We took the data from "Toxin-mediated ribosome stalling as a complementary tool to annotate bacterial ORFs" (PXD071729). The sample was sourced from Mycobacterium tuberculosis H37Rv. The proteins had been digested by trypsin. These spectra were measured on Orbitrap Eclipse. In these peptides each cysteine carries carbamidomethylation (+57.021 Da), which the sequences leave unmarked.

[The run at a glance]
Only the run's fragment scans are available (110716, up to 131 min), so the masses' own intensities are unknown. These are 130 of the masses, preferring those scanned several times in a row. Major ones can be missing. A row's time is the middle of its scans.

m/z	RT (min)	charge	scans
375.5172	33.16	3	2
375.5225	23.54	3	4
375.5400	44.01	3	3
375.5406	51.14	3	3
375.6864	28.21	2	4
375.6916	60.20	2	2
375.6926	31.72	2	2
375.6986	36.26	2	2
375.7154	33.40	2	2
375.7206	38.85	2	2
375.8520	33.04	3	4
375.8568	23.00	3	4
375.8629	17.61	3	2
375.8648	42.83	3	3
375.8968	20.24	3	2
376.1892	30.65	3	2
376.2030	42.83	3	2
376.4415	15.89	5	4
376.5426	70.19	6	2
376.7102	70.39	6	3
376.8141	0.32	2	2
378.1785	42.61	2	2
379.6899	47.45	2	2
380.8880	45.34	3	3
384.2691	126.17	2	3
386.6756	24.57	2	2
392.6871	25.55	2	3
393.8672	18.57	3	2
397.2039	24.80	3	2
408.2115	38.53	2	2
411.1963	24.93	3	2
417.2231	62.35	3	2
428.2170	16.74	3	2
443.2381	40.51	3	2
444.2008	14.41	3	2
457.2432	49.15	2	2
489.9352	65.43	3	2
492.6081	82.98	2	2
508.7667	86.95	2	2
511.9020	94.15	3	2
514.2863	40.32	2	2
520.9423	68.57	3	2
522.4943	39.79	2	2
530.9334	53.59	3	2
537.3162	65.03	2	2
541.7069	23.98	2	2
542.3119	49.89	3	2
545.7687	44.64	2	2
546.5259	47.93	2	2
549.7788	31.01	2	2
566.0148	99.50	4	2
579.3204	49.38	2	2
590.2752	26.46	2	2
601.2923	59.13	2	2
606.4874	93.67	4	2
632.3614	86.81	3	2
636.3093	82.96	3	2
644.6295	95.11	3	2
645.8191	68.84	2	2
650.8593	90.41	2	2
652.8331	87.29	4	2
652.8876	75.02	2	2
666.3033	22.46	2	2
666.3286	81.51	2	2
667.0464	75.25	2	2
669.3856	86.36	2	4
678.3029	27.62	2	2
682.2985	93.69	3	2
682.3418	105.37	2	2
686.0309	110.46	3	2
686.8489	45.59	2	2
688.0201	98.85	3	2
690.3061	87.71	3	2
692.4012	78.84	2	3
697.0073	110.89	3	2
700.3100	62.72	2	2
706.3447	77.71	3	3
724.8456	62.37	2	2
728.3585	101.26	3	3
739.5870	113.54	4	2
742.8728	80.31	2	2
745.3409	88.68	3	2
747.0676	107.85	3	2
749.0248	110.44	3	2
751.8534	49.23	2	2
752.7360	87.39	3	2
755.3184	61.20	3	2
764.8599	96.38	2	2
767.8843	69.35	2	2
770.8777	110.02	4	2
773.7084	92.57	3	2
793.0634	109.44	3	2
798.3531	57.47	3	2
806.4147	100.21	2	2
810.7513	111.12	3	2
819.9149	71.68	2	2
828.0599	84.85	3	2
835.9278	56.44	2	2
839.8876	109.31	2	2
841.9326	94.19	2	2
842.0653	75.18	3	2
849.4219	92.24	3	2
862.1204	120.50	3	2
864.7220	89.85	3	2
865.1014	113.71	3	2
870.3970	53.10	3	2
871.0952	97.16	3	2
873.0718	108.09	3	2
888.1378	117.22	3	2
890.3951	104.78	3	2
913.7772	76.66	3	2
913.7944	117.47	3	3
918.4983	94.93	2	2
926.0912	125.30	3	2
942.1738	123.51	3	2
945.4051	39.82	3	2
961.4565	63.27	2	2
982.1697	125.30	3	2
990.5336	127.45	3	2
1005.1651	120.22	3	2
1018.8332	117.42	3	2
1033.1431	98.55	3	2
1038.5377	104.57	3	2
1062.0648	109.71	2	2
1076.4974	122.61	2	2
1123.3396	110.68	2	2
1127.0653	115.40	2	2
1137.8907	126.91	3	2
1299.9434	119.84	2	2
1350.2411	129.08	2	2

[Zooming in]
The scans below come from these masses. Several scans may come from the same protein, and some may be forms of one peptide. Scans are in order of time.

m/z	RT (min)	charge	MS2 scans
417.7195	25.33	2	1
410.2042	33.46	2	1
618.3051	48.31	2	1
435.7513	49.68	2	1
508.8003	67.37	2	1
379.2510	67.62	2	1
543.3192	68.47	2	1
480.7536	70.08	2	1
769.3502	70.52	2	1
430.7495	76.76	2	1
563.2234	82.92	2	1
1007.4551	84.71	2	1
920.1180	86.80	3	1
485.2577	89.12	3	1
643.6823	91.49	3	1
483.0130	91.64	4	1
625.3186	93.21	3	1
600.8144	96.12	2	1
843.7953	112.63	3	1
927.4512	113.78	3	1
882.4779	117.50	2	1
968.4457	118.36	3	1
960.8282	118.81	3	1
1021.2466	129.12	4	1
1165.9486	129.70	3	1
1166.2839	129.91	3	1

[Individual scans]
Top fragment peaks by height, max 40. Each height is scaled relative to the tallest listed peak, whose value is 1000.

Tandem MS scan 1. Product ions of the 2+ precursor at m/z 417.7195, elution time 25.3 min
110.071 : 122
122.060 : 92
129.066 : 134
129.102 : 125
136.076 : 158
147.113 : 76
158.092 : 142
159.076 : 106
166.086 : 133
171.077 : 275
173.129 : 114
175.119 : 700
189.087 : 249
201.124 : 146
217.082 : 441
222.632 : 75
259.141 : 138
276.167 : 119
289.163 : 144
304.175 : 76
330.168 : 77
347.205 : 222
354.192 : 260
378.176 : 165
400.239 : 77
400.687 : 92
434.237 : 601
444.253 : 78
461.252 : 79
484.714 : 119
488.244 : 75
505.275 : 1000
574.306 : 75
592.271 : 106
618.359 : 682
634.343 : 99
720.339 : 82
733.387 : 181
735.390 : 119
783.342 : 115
Peak labels:
y1 +R 175.119
y2 +T 276.167
y4 +GT 434.237
y5 +A 505.275
y6 +L 618.359
y7 +D 733.387
b2 +TD 217.082
b3 +L 330.168
y1-NH3 158.092
y2-NH3 259.141
y5-NH3 488.244
a2 189.087
int AG 129.066
int GT 159.076
Matches:
1. TDLAGTTR: 0.99
Source protein: Arginine biosynthesis bifunctional protein ArgJ (argJ, P9WPZ3)

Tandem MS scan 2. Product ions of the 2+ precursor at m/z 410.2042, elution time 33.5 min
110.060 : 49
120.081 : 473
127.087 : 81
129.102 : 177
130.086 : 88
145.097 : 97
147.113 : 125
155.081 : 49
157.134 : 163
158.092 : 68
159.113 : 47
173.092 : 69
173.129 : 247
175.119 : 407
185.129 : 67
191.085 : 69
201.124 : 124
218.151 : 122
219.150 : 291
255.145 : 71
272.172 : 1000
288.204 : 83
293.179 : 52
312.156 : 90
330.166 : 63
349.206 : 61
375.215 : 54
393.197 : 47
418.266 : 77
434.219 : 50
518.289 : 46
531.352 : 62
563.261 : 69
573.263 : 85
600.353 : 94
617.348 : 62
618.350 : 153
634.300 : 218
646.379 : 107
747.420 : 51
Peak labels:
y1 +R 175.119
y2 +P 272.172
y5 +DAD 573.263
y1-NH3 158.092
y2-NH3 255.145
a2 219.150
Imm-F 120.081
Matches:
1. FVDADPR: 0.95
Source protein: 1D-myo-inositol 2-acetamido-2-deoxy-alpha-D-glucopyranoside deacetylase (mshB, P9WJN3)
Likely co-fragmented peptide: ATDLTVAK [z=2] - y1 147.113, b2 173.092, y2 218.151, y4 418.266, y5 531.352, y6 646.379, y7 747.420

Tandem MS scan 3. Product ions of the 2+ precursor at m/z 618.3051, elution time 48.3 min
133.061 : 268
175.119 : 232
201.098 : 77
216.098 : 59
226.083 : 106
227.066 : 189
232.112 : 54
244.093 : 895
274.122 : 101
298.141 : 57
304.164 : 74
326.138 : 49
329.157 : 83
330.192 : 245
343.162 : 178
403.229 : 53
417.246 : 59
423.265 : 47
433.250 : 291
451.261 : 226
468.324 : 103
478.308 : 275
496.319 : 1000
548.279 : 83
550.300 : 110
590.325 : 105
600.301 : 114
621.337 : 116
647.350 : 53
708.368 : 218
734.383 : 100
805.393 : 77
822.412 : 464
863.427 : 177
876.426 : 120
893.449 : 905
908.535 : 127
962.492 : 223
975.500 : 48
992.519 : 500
Peak labels:
y1 +R 175.119
y5 548.279
y6 +V 647.350
y7 +S 734.383
y8 +E 863.427
y9 +V 962.492
b2 +IC 274.122
b8 876.426
Matches:
1. ICVESVTSGQR: 0.90
Source protein: ESX-2 secretion-associated protein EspG2 (espG2, P9WJC9)

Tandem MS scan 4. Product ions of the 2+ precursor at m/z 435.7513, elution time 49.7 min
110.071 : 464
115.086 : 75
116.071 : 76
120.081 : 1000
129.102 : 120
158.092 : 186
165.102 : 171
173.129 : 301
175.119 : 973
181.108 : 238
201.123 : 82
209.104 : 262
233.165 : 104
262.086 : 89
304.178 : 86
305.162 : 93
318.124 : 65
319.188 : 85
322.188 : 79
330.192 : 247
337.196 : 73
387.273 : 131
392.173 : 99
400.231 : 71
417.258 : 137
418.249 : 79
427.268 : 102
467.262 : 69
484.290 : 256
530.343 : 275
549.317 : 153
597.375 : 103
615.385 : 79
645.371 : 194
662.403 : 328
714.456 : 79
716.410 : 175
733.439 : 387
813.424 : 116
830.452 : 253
Peak labels:
y1 +R 175.119
y6 662.403
y7 +A 733.439
b2 +HA 209.104
b3 +L 322.188
b6 +AGV 549.317
y1-NH3 158.092
y2-NH3 305.162
y6-NH3 645.371
y7-NH3 716.410
b3-H2O 304.178
a2 181.108
Imm-H 110.071
Imm-F 120.081
Matches:
1. HALAGVFR: 0.99
Source protein: Uncharacterized protein Rv0034 (Rv0034, P9WM93)

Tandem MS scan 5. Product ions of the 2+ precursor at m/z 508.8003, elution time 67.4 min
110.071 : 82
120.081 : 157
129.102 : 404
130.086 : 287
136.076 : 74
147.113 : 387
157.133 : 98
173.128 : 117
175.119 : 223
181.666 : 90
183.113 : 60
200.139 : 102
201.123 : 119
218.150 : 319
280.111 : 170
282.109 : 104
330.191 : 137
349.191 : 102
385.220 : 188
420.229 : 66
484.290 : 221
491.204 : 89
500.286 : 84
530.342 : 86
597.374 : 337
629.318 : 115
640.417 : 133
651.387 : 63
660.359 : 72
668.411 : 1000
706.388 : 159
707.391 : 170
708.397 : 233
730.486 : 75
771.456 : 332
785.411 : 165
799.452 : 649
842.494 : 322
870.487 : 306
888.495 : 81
Peak labels:
y1 +K 147.113
y2 +A 218.150
y3 +M 349.191
y4 +A 420.229
b3 +RLD 385.220
b4 +V 484.290
b5 +L 597.374
b6 +A 668.411
b7 +M 799.452
b8 +A 870.487
y1-H2O 129.102
y1-NH3 130.086
y2-H2O 200.139
y2-NH3 201.123
b6-NH3 651.387
a6 640.417
a7 771.456
a8 842.494
precursor-NH3²⁺ 500.286
Matches:
1. RLDVLAMAK: 0.99
Source protein: Fumarate hydratase class II (fumC, P9WN93)

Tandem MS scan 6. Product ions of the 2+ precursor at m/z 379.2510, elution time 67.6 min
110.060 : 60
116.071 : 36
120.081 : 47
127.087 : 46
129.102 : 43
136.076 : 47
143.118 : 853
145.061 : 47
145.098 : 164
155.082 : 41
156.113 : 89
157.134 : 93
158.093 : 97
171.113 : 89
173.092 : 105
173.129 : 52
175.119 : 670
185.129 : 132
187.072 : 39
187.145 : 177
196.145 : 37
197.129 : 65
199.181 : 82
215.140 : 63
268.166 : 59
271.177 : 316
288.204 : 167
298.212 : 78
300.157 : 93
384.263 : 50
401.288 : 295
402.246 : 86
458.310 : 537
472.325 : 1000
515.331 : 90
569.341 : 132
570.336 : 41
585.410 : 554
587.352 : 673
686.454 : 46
Peak labels:
y1 +R 175.119
y2 +L 288.204
y3 +L 401.288
y4 +A 472.325
y5 +I 585.410
y6 +T 686.454
b2 +AT 173.092
y1-NH3 158.093
y2-NH3 271.177
y3-NH3 384.263
b2-H2O 155.082
b3-H2O 268.166
a2 145.098
int IA-CO 157.134
int IA 185.129
int TI-CO 187.145
int TI-H2O 197.129
int TI 215.140
int IAL 298.212
Matches:
1. ATIALLR: 0.99
Source protein: PAC2 family protein (Rv2125, O33260)

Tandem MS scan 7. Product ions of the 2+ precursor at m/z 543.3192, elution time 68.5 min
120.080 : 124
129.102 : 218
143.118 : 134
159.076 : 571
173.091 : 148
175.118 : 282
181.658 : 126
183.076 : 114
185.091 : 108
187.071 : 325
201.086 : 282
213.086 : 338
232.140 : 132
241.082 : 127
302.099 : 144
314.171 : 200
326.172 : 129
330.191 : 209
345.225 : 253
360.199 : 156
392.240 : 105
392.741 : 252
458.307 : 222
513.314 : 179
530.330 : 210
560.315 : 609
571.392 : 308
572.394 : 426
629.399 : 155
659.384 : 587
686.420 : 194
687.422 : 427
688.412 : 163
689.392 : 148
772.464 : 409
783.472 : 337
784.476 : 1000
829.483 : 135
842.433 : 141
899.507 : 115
Peak labels:
y1 +R 175.118
y2 +G 232.140
y4 +AG 360.199
y6 +TV 560.315
y7 +V 659.384
y7²⁺ 330.191
y8 +L 772.464
b2 +EA 201.086
b3 +I 314.171
b2-H2O 183.076
a2 173.091
Matches:
1. EAILVTVAGGR: 0.99
Source protein: Uncharacterized protein Rv0034 (Rv0034, P9WM93)

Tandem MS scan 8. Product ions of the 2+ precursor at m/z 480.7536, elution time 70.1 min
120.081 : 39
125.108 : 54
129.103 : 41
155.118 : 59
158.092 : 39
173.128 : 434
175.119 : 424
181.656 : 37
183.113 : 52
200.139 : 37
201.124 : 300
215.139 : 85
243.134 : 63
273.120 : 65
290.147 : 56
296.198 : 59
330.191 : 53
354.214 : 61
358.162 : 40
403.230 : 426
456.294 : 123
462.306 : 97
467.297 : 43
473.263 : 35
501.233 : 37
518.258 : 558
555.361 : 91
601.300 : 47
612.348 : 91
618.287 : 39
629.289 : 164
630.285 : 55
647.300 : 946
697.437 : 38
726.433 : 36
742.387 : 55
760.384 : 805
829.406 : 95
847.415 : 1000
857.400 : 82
Peak labels:
y1 +R 175.119
y2 +D 290.147
y3 +L 403.230
y4 +D 518.258
y5 +E 647.300
y6 +I 760.384
y7 +S 847.415
b2 +LS 201.124
y1-NH3 158.092
y2-NH3 273.120
y4-NH3 501.233
y5-H2O 629.289
y7-H2O 829.406
b2-H2O 183.113
b3-H2O 296.198
a2 173.128
int IE-CO 215.139
int IE 243.134
int IED 358.162
Matches:
1. LSIEDLDR: 0.99
Source protein: Fumarate hydratase class II (fumC, P9WN93)

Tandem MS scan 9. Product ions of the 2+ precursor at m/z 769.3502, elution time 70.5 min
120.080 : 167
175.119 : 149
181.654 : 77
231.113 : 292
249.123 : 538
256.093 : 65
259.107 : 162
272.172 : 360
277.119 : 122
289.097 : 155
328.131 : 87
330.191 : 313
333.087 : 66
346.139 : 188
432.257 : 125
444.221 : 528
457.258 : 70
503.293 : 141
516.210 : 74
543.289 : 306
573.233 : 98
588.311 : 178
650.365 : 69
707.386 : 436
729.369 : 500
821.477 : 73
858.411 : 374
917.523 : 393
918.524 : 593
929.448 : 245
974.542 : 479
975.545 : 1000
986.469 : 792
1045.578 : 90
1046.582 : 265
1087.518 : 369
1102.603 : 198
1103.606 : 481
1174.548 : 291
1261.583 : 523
Peak labels:
y2 +RP 272.172
y4 +GD 444.221
y5 +V 543.289
y6 +W 729.369
y7 +E 858.411
y8 +A 929.448
y9 +G 986.469
y10 +T 1087.518
y11 +S 1174.548
y12 +S 1261.583
b2 +EF 277.119
b2-H2O 259.107
b3-H2O 346.139
a2 249.123
Imm-F 120.080
Matches:
1. EFSSTGAEWVGDRP: 0.99
Source protein: Molybdopterin synthase catalytic subunit 1 (moaE1, P9WJR3)
Likely co-fragmented peptide: ASDCGAGPIGFAGTVR [z=2] - y1 175.119, y4 432.257, y5 503.293, y6 650.365, y7 707.386, y9 917.523, y10 974.542, y11 1045.578, y12 1102.603

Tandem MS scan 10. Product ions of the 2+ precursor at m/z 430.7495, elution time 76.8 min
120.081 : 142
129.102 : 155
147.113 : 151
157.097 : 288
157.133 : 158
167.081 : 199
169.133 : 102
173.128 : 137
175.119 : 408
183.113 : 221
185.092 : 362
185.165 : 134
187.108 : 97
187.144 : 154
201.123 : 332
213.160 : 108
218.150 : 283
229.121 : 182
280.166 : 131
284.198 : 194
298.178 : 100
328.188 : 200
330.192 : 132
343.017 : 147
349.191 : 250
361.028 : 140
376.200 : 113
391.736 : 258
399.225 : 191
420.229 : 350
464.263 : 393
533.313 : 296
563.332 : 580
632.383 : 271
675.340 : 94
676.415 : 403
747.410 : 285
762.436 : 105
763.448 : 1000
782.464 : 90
Relative to scan 5, the neutral mass is about 156.10 Da lighter. The peaks in common include scan 5's y1, y2, y3 and y4. Moved by the same mass: scan 5's b3 to 229.121 (b2 here), b4 to 328.188 (b3 here).
Peak labels:
y1 +K 147.113
y2 +A 218.150
y3 +M 349.191
y4 +A 420.229
y5 +L 533.313
y6 +V 632.383
y7 +D 747.410
b2 +LD 229.121
b3 +V 328.188
y1-H2O 129.102
a2 201.123
int VLA 284.198
int DVLA 399.225
Matches:
1. LDVLAMAK: 0.99
Source protein: Fumarate hydratase class II (fumC, P9WN93)

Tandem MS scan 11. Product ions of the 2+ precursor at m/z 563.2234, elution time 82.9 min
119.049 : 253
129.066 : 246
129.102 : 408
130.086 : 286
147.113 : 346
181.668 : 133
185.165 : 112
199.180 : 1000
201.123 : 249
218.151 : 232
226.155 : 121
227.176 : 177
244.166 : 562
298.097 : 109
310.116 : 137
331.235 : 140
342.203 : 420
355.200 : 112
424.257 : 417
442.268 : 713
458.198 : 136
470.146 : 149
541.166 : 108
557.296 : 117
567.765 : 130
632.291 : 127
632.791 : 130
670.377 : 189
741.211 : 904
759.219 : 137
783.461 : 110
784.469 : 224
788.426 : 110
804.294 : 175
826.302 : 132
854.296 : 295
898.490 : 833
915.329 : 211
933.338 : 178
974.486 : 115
Peak labels: no assignments
Matches: no peptide assigned

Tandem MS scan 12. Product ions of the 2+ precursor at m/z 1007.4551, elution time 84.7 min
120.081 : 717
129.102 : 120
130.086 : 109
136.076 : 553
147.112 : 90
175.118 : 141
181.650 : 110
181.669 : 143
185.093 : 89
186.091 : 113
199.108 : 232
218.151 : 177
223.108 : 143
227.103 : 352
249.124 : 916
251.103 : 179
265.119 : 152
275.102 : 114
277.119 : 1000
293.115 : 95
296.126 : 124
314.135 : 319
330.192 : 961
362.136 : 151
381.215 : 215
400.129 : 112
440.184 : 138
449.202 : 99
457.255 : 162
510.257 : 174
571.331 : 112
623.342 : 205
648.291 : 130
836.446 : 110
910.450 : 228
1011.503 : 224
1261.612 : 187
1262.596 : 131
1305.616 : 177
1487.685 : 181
Peak labels:
y1 +K 147.112
y2 +A 218.151
y3 +Y 381.215
y4 +E 510.257
y5 +L 623.342
y8 +GTE 910.450
y9 +T 1011.503
y11 +SY 1261.612
y13 +PE 1487.685
b2 +FE 277.119
b3 +Y 440.184
y1-H2O 129.102
y1-NH3 130.086
a2 249.124
int SP 185.093
int PE-CO 199.108
int YS-CO 223.108
int PE 227.103
int YS 251.103
int YT 265.119
int EY-H2O 275.102
int EY 293.115
int SPE-H2O 296.126
int SPE 314.135
Imm-F 120.081
Imm-Y 136.076
Matches:
1. FEYSPESYTGTELEYAK: 0.99
Source protein: 2-isopropylmalate synthase (leuA, P9WQB3)

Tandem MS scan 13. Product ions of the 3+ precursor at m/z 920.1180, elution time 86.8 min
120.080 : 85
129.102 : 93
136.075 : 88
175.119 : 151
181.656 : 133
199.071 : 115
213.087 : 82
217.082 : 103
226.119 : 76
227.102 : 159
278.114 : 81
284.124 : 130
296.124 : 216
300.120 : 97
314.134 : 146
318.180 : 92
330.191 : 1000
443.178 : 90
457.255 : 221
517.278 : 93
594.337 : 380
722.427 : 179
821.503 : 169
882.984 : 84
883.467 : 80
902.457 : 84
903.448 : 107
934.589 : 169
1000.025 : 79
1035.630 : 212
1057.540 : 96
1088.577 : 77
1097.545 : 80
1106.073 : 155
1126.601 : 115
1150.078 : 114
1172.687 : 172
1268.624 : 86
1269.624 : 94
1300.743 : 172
Peak labels:
y1 +R 175.119
y6 594.337
y7 +K 722.427
y8 +V 821.503
y9 +I 934.589
y10 +T 1035.630
y11 +H 1172.687
y13 +GA 1300.743
y17²⁺ 882.984
y19²⁺ +AY 1000.025
y20²⁺ +D 1057.540
y21²⁺ +P 1106.073
y21-NH3²⁺ 1097.545
b2-H2O 227.102
b3-H2O 314.134
b4-H2O 443.178
int SE-H2O 199.071
int PD 213.087
int SE 217.082
int PAG 226.119
int PDA 284.124
int SPD 300.120
Imm-F 120.080
Imm-Y 136.075
Matches:
1. (ac)-TTSESPDAYTESFGAHTIVKPAGPPR: 0.90
Source protein: 2-isopropylmalate synthase (leuA, P9WQB3)

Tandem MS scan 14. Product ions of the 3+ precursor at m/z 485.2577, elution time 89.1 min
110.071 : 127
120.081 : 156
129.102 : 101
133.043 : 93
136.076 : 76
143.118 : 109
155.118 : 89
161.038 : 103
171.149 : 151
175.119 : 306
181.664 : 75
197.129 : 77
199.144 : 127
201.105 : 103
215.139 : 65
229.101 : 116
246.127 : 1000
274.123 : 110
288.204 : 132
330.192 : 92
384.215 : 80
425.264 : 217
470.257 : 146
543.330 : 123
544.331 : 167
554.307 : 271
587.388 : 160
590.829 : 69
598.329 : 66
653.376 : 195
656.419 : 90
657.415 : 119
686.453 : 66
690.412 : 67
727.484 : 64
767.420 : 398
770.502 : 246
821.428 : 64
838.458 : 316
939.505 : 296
Peak labels:
y1 +R 175.119
y2 +L 288.204
y3 +H 425.264
y4 +E 554.307
y5 +V 653.376
y6 +N 767.420
y6²⁺ 384.215
y7 +A 838.458
y8 +T 939.505
y8²⁺ 470.257
y11²⁺ +AGL 590.829
b2 +CI 274.123
y7-NH3 821.428
a1 133.043
a2 246.127
int LT-H2O 197.129
int LT 215.139
Imm-H 110.071
Matches:
1. CIAGLTANVEHLR: 0.99
Source protein: Fumarate hydratase class II (fumC, P9WN93)

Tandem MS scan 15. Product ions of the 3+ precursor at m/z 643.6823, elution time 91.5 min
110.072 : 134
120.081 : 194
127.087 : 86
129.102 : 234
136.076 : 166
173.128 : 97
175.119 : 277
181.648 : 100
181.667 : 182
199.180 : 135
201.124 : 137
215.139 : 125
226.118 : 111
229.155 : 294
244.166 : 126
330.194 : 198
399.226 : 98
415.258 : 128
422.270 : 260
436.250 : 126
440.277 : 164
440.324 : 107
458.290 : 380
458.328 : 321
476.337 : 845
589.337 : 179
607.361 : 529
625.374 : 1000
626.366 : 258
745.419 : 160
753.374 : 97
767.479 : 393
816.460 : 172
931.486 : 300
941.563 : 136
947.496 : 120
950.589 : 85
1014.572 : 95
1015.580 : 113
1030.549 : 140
Peak labels:
y1 +R 175.119
y7 745.419
y8 +A 816.460
y9 +D 931.486
y10 +V 1030.549
y6-H2O 626.366
Imm-H 110.072
Matches:
1. LGGHIVQGHVDATGEIVAR: 0.90
Source protein: Riboflavin synthase (ribE, P9WK35)

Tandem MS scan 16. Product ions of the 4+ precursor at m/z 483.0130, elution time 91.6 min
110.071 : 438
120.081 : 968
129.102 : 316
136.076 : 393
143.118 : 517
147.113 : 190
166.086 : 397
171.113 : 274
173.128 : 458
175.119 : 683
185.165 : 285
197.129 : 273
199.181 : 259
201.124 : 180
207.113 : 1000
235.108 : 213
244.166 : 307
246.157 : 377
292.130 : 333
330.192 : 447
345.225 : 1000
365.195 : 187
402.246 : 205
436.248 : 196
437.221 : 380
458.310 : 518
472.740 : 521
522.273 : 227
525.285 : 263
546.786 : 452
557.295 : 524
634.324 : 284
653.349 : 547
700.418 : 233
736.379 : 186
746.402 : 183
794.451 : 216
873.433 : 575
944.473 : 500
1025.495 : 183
Peak labels:
y1 +R 175.119
y2 +A 246.157
y3 +V 345.225
y4 +I 458.310
b2 +LG 171.113
b4 +GH 365.195
b11²⁺ 557.295
a2 143.118
Imm-H 110.071
Matches:
1. LGGHIVQGHVDATGEIVAR: 0.90
Source protein: Riboflavin synthase (ribE, P9WK35)

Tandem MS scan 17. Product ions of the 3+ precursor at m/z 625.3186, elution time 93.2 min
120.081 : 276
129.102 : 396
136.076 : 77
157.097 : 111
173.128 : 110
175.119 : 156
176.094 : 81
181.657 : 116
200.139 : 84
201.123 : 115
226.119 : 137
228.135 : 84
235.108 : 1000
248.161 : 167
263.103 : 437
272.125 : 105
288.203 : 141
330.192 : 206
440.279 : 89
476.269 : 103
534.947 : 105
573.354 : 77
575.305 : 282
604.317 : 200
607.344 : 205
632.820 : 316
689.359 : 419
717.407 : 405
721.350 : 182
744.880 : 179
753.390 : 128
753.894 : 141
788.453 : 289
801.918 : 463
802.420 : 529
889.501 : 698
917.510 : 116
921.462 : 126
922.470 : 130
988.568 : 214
Peak labels:
y1 +R 175.119
y4 +EIR 573.354
y9²⁺ 575.305
y10²⁺ +D 632.820
y11²⁺ +I 689.359
y12²⁺ +Q 753.390
y13²⁺ +P 801.918
y13³⁺ 534.947
b2 +GV 157.097
b3 +D 272.125
y12-NH3²⁺ 744.880
a2 129.102
Imm-F 120.081
y12²⁺ isotope 753.894
y13²⁺ isotope 802.420
Matches:
1. GVDPQIDFSNIDEIRR: 0.99
Source protein: 2-isopropylmalate synthase (leuA, P9WQB3)
Likely co-fragmented peptide: DFVTALQLDTK [z=2] - y2 248.161, b2 263.103, y4 476.269, y7 788.453, y8 889.501, y9 988.568

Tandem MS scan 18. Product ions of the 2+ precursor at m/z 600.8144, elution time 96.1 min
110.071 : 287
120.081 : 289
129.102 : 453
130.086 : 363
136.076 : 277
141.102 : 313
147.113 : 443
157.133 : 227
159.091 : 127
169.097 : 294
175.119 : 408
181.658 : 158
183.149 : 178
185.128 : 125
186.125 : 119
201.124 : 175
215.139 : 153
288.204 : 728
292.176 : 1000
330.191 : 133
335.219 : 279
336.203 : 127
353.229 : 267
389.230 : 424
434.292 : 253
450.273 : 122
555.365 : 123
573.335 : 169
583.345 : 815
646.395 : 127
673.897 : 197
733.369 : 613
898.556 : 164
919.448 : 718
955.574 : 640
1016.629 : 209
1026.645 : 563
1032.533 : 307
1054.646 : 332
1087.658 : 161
Peak labels:
y1 +R 175.119
y2 +L 288.204
y5 +AVD 573.335
y6 +C 733.369
y7 +W 919.448
y8 +L 1032.533
b2 +AP 169.097
a2 141.102
Imm-W 159.091
Matches:
1. APLWCAVDLR: 0.99
Source protein: 2-isopropylmalate synthase (leuA, P9WQB3)

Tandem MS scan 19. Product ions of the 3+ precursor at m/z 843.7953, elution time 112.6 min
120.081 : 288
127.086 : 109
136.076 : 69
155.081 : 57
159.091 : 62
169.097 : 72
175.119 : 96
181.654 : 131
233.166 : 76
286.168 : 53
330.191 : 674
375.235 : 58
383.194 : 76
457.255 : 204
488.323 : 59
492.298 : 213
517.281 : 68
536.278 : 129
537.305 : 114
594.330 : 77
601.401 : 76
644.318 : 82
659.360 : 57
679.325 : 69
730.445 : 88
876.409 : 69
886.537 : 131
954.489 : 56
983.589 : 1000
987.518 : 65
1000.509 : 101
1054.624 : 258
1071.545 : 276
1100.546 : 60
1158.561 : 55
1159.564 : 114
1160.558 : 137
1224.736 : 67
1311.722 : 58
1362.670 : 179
Peak labels:
y1 +R 175.119
y3 +SI 375.235
y4 +I 488.323
y5 +I 601.401
y6 +E 730.445
y8 +GV 886.537
y9 +P 983.589
y9²⁺ 492.298
y10 +A 1054.624
y12 +GI 1224.736
b2 +AP 169.097
b6 537.305
b7 +G 594.330
b11 1000.509
b12 +A 1071.545
b15 +FSG 1362.670
int GP-CO 127.086
int GP 155.081
int PGVE 383.194
Imm-F 120.081
Matches:
1. APSPALGPPPDAFSGIAPGVEIISIR: 0.99
Source protein: Mycosin-5 (mycP5, O53945)

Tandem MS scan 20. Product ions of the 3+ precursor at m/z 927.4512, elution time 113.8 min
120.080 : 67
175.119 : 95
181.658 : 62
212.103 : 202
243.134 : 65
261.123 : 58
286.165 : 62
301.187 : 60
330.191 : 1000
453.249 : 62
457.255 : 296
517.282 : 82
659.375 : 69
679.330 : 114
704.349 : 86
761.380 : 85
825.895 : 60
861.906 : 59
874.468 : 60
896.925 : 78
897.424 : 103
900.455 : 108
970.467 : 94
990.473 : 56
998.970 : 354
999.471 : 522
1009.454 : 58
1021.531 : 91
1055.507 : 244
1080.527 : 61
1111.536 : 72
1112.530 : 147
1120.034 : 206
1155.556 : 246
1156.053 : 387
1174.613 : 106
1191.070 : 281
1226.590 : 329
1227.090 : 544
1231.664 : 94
Peak labels:
y1 +R 175.119
y9 1009.454
y12²⁺ +RIE 704.349
y15²⁺ +GAD 825.895
y17²⁺ +AA 896.925
y18²⁺ +F 970.467
y19²⁺ +G 998.970
y20²⁺ +L 1055.507
y21²⁺ +E 1120.034
y22²⁺ +A 1155.556
y23²⁺ +A 1191.070
y24²⁺ +A 1226.590
b3-H2O 212.103
b6-H2O 453.249
Imm-F 120.080
y17²⁺ isotope 897.424
y19²⁺ isotope 999.471
y22²⁺ isotope 1156.053
y24²⁺ isotope 1227.090
Matches:
1. GTAVAAAELGFAAGADRIEGCLFGNGER: 0.90
Source protein: 2-isopropylmalate synthase (leuA, P9WQB3)

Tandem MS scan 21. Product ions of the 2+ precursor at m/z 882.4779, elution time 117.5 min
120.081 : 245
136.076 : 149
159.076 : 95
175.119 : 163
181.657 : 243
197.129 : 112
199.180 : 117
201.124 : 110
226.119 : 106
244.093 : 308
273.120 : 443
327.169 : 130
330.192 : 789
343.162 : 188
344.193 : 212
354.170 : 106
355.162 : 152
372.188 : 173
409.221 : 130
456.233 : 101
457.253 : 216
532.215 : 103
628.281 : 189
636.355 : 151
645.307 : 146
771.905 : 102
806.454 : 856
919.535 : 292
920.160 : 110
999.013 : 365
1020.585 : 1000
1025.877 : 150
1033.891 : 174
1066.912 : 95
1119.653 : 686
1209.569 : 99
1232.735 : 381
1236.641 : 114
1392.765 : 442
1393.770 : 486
Peak labels:
y1 +R 175.119
y3 +FS 409.221
y7 806.454
y8 +L 919.535
y9 +T 1020.585
y10 +V 1119.653
y11 +L 1232.735
y12 +C 1392.765
b2 +TG 159.076
b3 +N 273.120
b4 +V 372.188
b5 +C 532.215
b6 +L 645.307
b4-NH3 355.162
b6-NH3 628.281
a4 344.193
int VT 201.124
Imm-F 120.081
y12 isotope 1393.770
Matches:
1. TGNVCLVTLGLNLFSR: 0.99
Source protein: 2-isopropylmalate synthase (leuA, P9WQB3)

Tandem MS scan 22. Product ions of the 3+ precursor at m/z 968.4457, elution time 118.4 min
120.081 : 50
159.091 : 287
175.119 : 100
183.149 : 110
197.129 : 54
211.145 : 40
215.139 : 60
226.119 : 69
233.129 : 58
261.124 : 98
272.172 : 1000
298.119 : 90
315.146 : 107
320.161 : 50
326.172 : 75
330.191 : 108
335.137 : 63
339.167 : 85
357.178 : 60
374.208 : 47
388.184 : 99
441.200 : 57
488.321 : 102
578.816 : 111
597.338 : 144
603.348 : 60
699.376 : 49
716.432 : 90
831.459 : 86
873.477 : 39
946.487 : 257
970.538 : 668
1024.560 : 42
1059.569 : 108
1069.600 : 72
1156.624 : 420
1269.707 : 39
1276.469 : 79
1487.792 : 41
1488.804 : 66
Peak labels:
y1 +R 175.119
y2 +P 272.172
y5 +PID 597.338
y7 +YL 873.477
y8 +P 970.538
y9 +V 1069.600
b12 1276.469
int LP-CO 183.149
int VP 197.129
int LP 211.145
int PY-CO 233.129
int PY 261.124
int WQ 315.146
int PID 326.172
int PYL 374.208
int PYLPID 699.376
Imm-W 159.091
Matches:
1. LDADAADCDVDDMLWQVPYLPIDPR: 0.90
Source protein: 2-isopropylmalate synthase (leuA, P9WQB3)

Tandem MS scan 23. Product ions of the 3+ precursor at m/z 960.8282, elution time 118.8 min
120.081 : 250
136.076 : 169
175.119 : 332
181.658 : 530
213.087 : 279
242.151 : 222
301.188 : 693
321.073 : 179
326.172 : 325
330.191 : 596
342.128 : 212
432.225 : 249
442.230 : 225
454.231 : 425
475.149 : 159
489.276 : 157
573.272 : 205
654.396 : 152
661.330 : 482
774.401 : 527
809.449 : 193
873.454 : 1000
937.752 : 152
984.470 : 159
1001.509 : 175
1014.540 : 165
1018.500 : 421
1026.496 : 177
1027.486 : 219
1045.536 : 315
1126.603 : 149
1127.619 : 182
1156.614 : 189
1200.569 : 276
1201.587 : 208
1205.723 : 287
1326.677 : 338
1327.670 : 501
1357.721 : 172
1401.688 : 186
Peak labels:
y3 +PGK 301.188
y4 +M 432.225
y9 873.454
y10 +Q 1001.509
y13 +PDL 1326.677
b12 1200.569
y10-NH3 984.470
int GLA 242.151
int LPD 326.172
int AEIQ 442.230
int QLPD 454.231
int PGSSIM 573.272
y13 isotope 1327.670
Matches:
1. WMGSGPLTGLAEIQLPDLQPGSSIMPGK: 0.60
Source protein: Fumarate hydratase class II (fumC, P9WN93), if the peptide is right

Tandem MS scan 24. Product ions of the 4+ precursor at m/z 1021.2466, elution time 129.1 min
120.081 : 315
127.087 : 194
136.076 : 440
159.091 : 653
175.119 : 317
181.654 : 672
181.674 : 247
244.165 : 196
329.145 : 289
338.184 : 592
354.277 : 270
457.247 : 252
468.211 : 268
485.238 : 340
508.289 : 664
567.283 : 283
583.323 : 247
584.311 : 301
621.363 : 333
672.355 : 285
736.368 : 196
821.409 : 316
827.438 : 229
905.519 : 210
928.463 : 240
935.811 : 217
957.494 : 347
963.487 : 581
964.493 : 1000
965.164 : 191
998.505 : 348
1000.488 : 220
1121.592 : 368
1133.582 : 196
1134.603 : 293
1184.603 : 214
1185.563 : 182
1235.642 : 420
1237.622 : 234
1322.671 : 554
Peak labels:
y1 +R 175.119
y2 +Y 338.184
y4 +AV 508.289
y5 +I 621.363
y8 +GQV 905.519
y10 +TD 1121.592
y11 +N 1235.642
y12 +S 1322.671
b5 485.238
b6 +V 584.311
b9 +ACL 928.463
b5-NH3 468.211
b6-NH3 567.283
int VDN 329.145
Imm-Y 136.076
Matches:
1. GVDNVVACLGDTAAAADGTMTVTLEDVLSNTDGQVIAVYR: 0.90
Source protein: Uncharacterized protein Rv0034 (Rv0034, P9WM93)

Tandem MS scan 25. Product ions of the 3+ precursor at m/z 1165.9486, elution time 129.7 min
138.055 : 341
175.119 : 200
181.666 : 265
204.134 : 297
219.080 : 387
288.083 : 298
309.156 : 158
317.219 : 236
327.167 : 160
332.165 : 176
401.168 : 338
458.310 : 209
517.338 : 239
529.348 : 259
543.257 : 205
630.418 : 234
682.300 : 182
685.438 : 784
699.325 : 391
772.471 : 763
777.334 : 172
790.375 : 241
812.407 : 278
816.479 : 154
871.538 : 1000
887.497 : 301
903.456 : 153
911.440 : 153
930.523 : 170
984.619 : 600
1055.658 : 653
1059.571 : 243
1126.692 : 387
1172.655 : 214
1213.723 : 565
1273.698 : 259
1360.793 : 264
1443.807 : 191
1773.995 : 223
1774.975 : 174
Peak labels:
y1 +R 175.119
y4 +ALV 458.310
y5 +A 529.348
y7 +GV 685.438
y8 +S 772.471
y9 +V 871.538
y10 +I 984.619
y11 +A 1055.658
y12 +A 1126.692
y13 +S 1213.723
y14 +F 1360.793
y19 1773.995
y19²⁺ 887.497
b3 +DDG 288.083
b4 +L 401.168
b7 +INA 699.325
b8 +I 812.407
b7-NH3 682.300
int PAGT 327.167
Matches:
1. DDGLINAIDGPDNSLLVPAGTSFSAAIVSGVAALVR: 0.90
Source protein: Mycosin-5 (mycP5, O53945)

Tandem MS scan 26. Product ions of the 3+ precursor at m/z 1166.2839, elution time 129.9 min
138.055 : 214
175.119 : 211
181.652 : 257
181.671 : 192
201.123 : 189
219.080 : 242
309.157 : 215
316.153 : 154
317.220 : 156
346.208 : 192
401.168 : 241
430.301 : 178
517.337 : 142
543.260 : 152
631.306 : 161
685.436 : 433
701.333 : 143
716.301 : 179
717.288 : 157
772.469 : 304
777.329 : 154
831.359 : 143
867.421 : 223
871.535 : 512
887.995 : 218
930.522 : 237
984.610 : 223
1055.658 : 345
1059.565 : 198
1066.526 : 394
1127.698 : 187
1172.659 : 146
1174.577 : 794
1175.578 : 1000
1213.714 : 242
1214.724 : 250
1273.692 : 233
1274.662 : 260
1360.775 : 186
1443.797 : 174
Peak labels:
y1 +R 175.119
y7 685.436
y8 +S 772.469
y9 +V 871.535
y10 +I 984.610
y11 +A 1055.658
y13 +SA 1213.714
b4 401.168
y13 isotope 1214.724
Matches:
1. DDGLINAIDGPDNSLLVPAGTSFSAAIVSGVAALVR at M+1: 0.90
Source protein: Mycosin-5 (mycP5, O53945)

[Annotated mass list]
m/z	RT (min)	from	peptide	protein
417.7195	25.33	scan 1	TDLAGTTR	argJ
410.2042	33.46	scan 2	FVDADPR	mshB
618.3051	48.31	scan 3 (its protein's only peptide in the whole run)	ICVESVTSGQR	espG2 (rests on one peptide)
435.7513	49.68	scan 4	HALAGVFR	Rv0034
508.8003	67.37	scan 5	RLDVLAMAK	fumC
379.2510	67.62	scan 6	ATIALLR	PAC2 family protein (O33260)
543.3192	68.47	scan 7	EAILVTVAGGR	Rv0034
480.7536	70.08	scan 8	LSIEDLDR	fumC
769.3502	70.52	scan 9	EFSSTGAEWVGDRP	moaE1
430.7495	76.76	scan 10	LDVLAMAK	fumC
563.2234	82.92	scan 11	unknown	-
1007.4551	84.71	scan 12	FEYSPESYTGTELEYAK	leuA
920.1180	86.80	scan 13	(ac)-TTSESPDAYTESFGAHTIVKPAGPPR	leuA
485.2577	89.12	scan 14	CIAGLTANVEHLR	fumC
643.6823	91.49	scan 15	LGGHIVQGHVDATGEIVAR	ribE
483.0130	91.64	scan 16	LGGHIVQGHVDATGEIVAR	ribE
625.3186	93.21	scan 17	GVDPQIDFSNIDEIRR	leuA
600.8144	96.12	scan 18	APLWCAVDLR	leuA
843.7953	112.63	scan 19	APSPALGPPPDAFSGIAPGVEIISIR	mycP5
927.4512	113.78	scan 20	GTAVAAAELGFAAGADRIEGCLFGNGER	leuA
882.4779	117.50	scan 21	TGNVCLVTLGLNLFSR	leuA
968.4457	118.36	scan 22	LDADAADCDVDDMLWQVPYLPIDPR	leuA
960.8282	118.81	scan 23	WMGSGPLTGLAEIQLPDLQPGSSIMPGK (uncertain)	fumC, if the peptide is right
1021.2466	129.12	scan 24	GVDNVVACLGDTAAAADGTMTVTLEDVLSNTDGQVIAVYR	Rv0034
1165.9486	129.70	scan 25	DDGLINAIDGPDNSLLVPAGTSFSAAIVSGVAALVR	mycP5
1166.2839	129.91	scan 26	DDGLINAIDGPDNSLLVPAGTSFSAAIVSGVAALVR at M+1	mycP5

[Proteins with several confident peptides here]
- Scans 4, 7 and 24: 3 peptides of Uncharacterized protein Rv0034 (Rv0034, P9WM93). These scans cover residues 41-88 and 102-112 of its 131 residues.
- Scans 5, 8, 10 and 14: 4 peptides of Fumarate hydratase class II (fumC, P9WN93). These scans cover residues 387-399 and 449-465 of its 474 residues. Scan 23 may belong here too.
- Scans 12, 13, 17, 18, 20, 21 and 22: 7 peptides of 2-isopropylmalate synthase (leuA, P9WQB3). These scans cover residues 2-27, 71-80, 213-229, 291-350 and 392-416 of its 644 residues.
- Scans 19, 25 and 26: 2 peptides of Mycosin-5 (mycP5, O53945). These scans cover residues 257-282 and 445-480 of its 585 residues.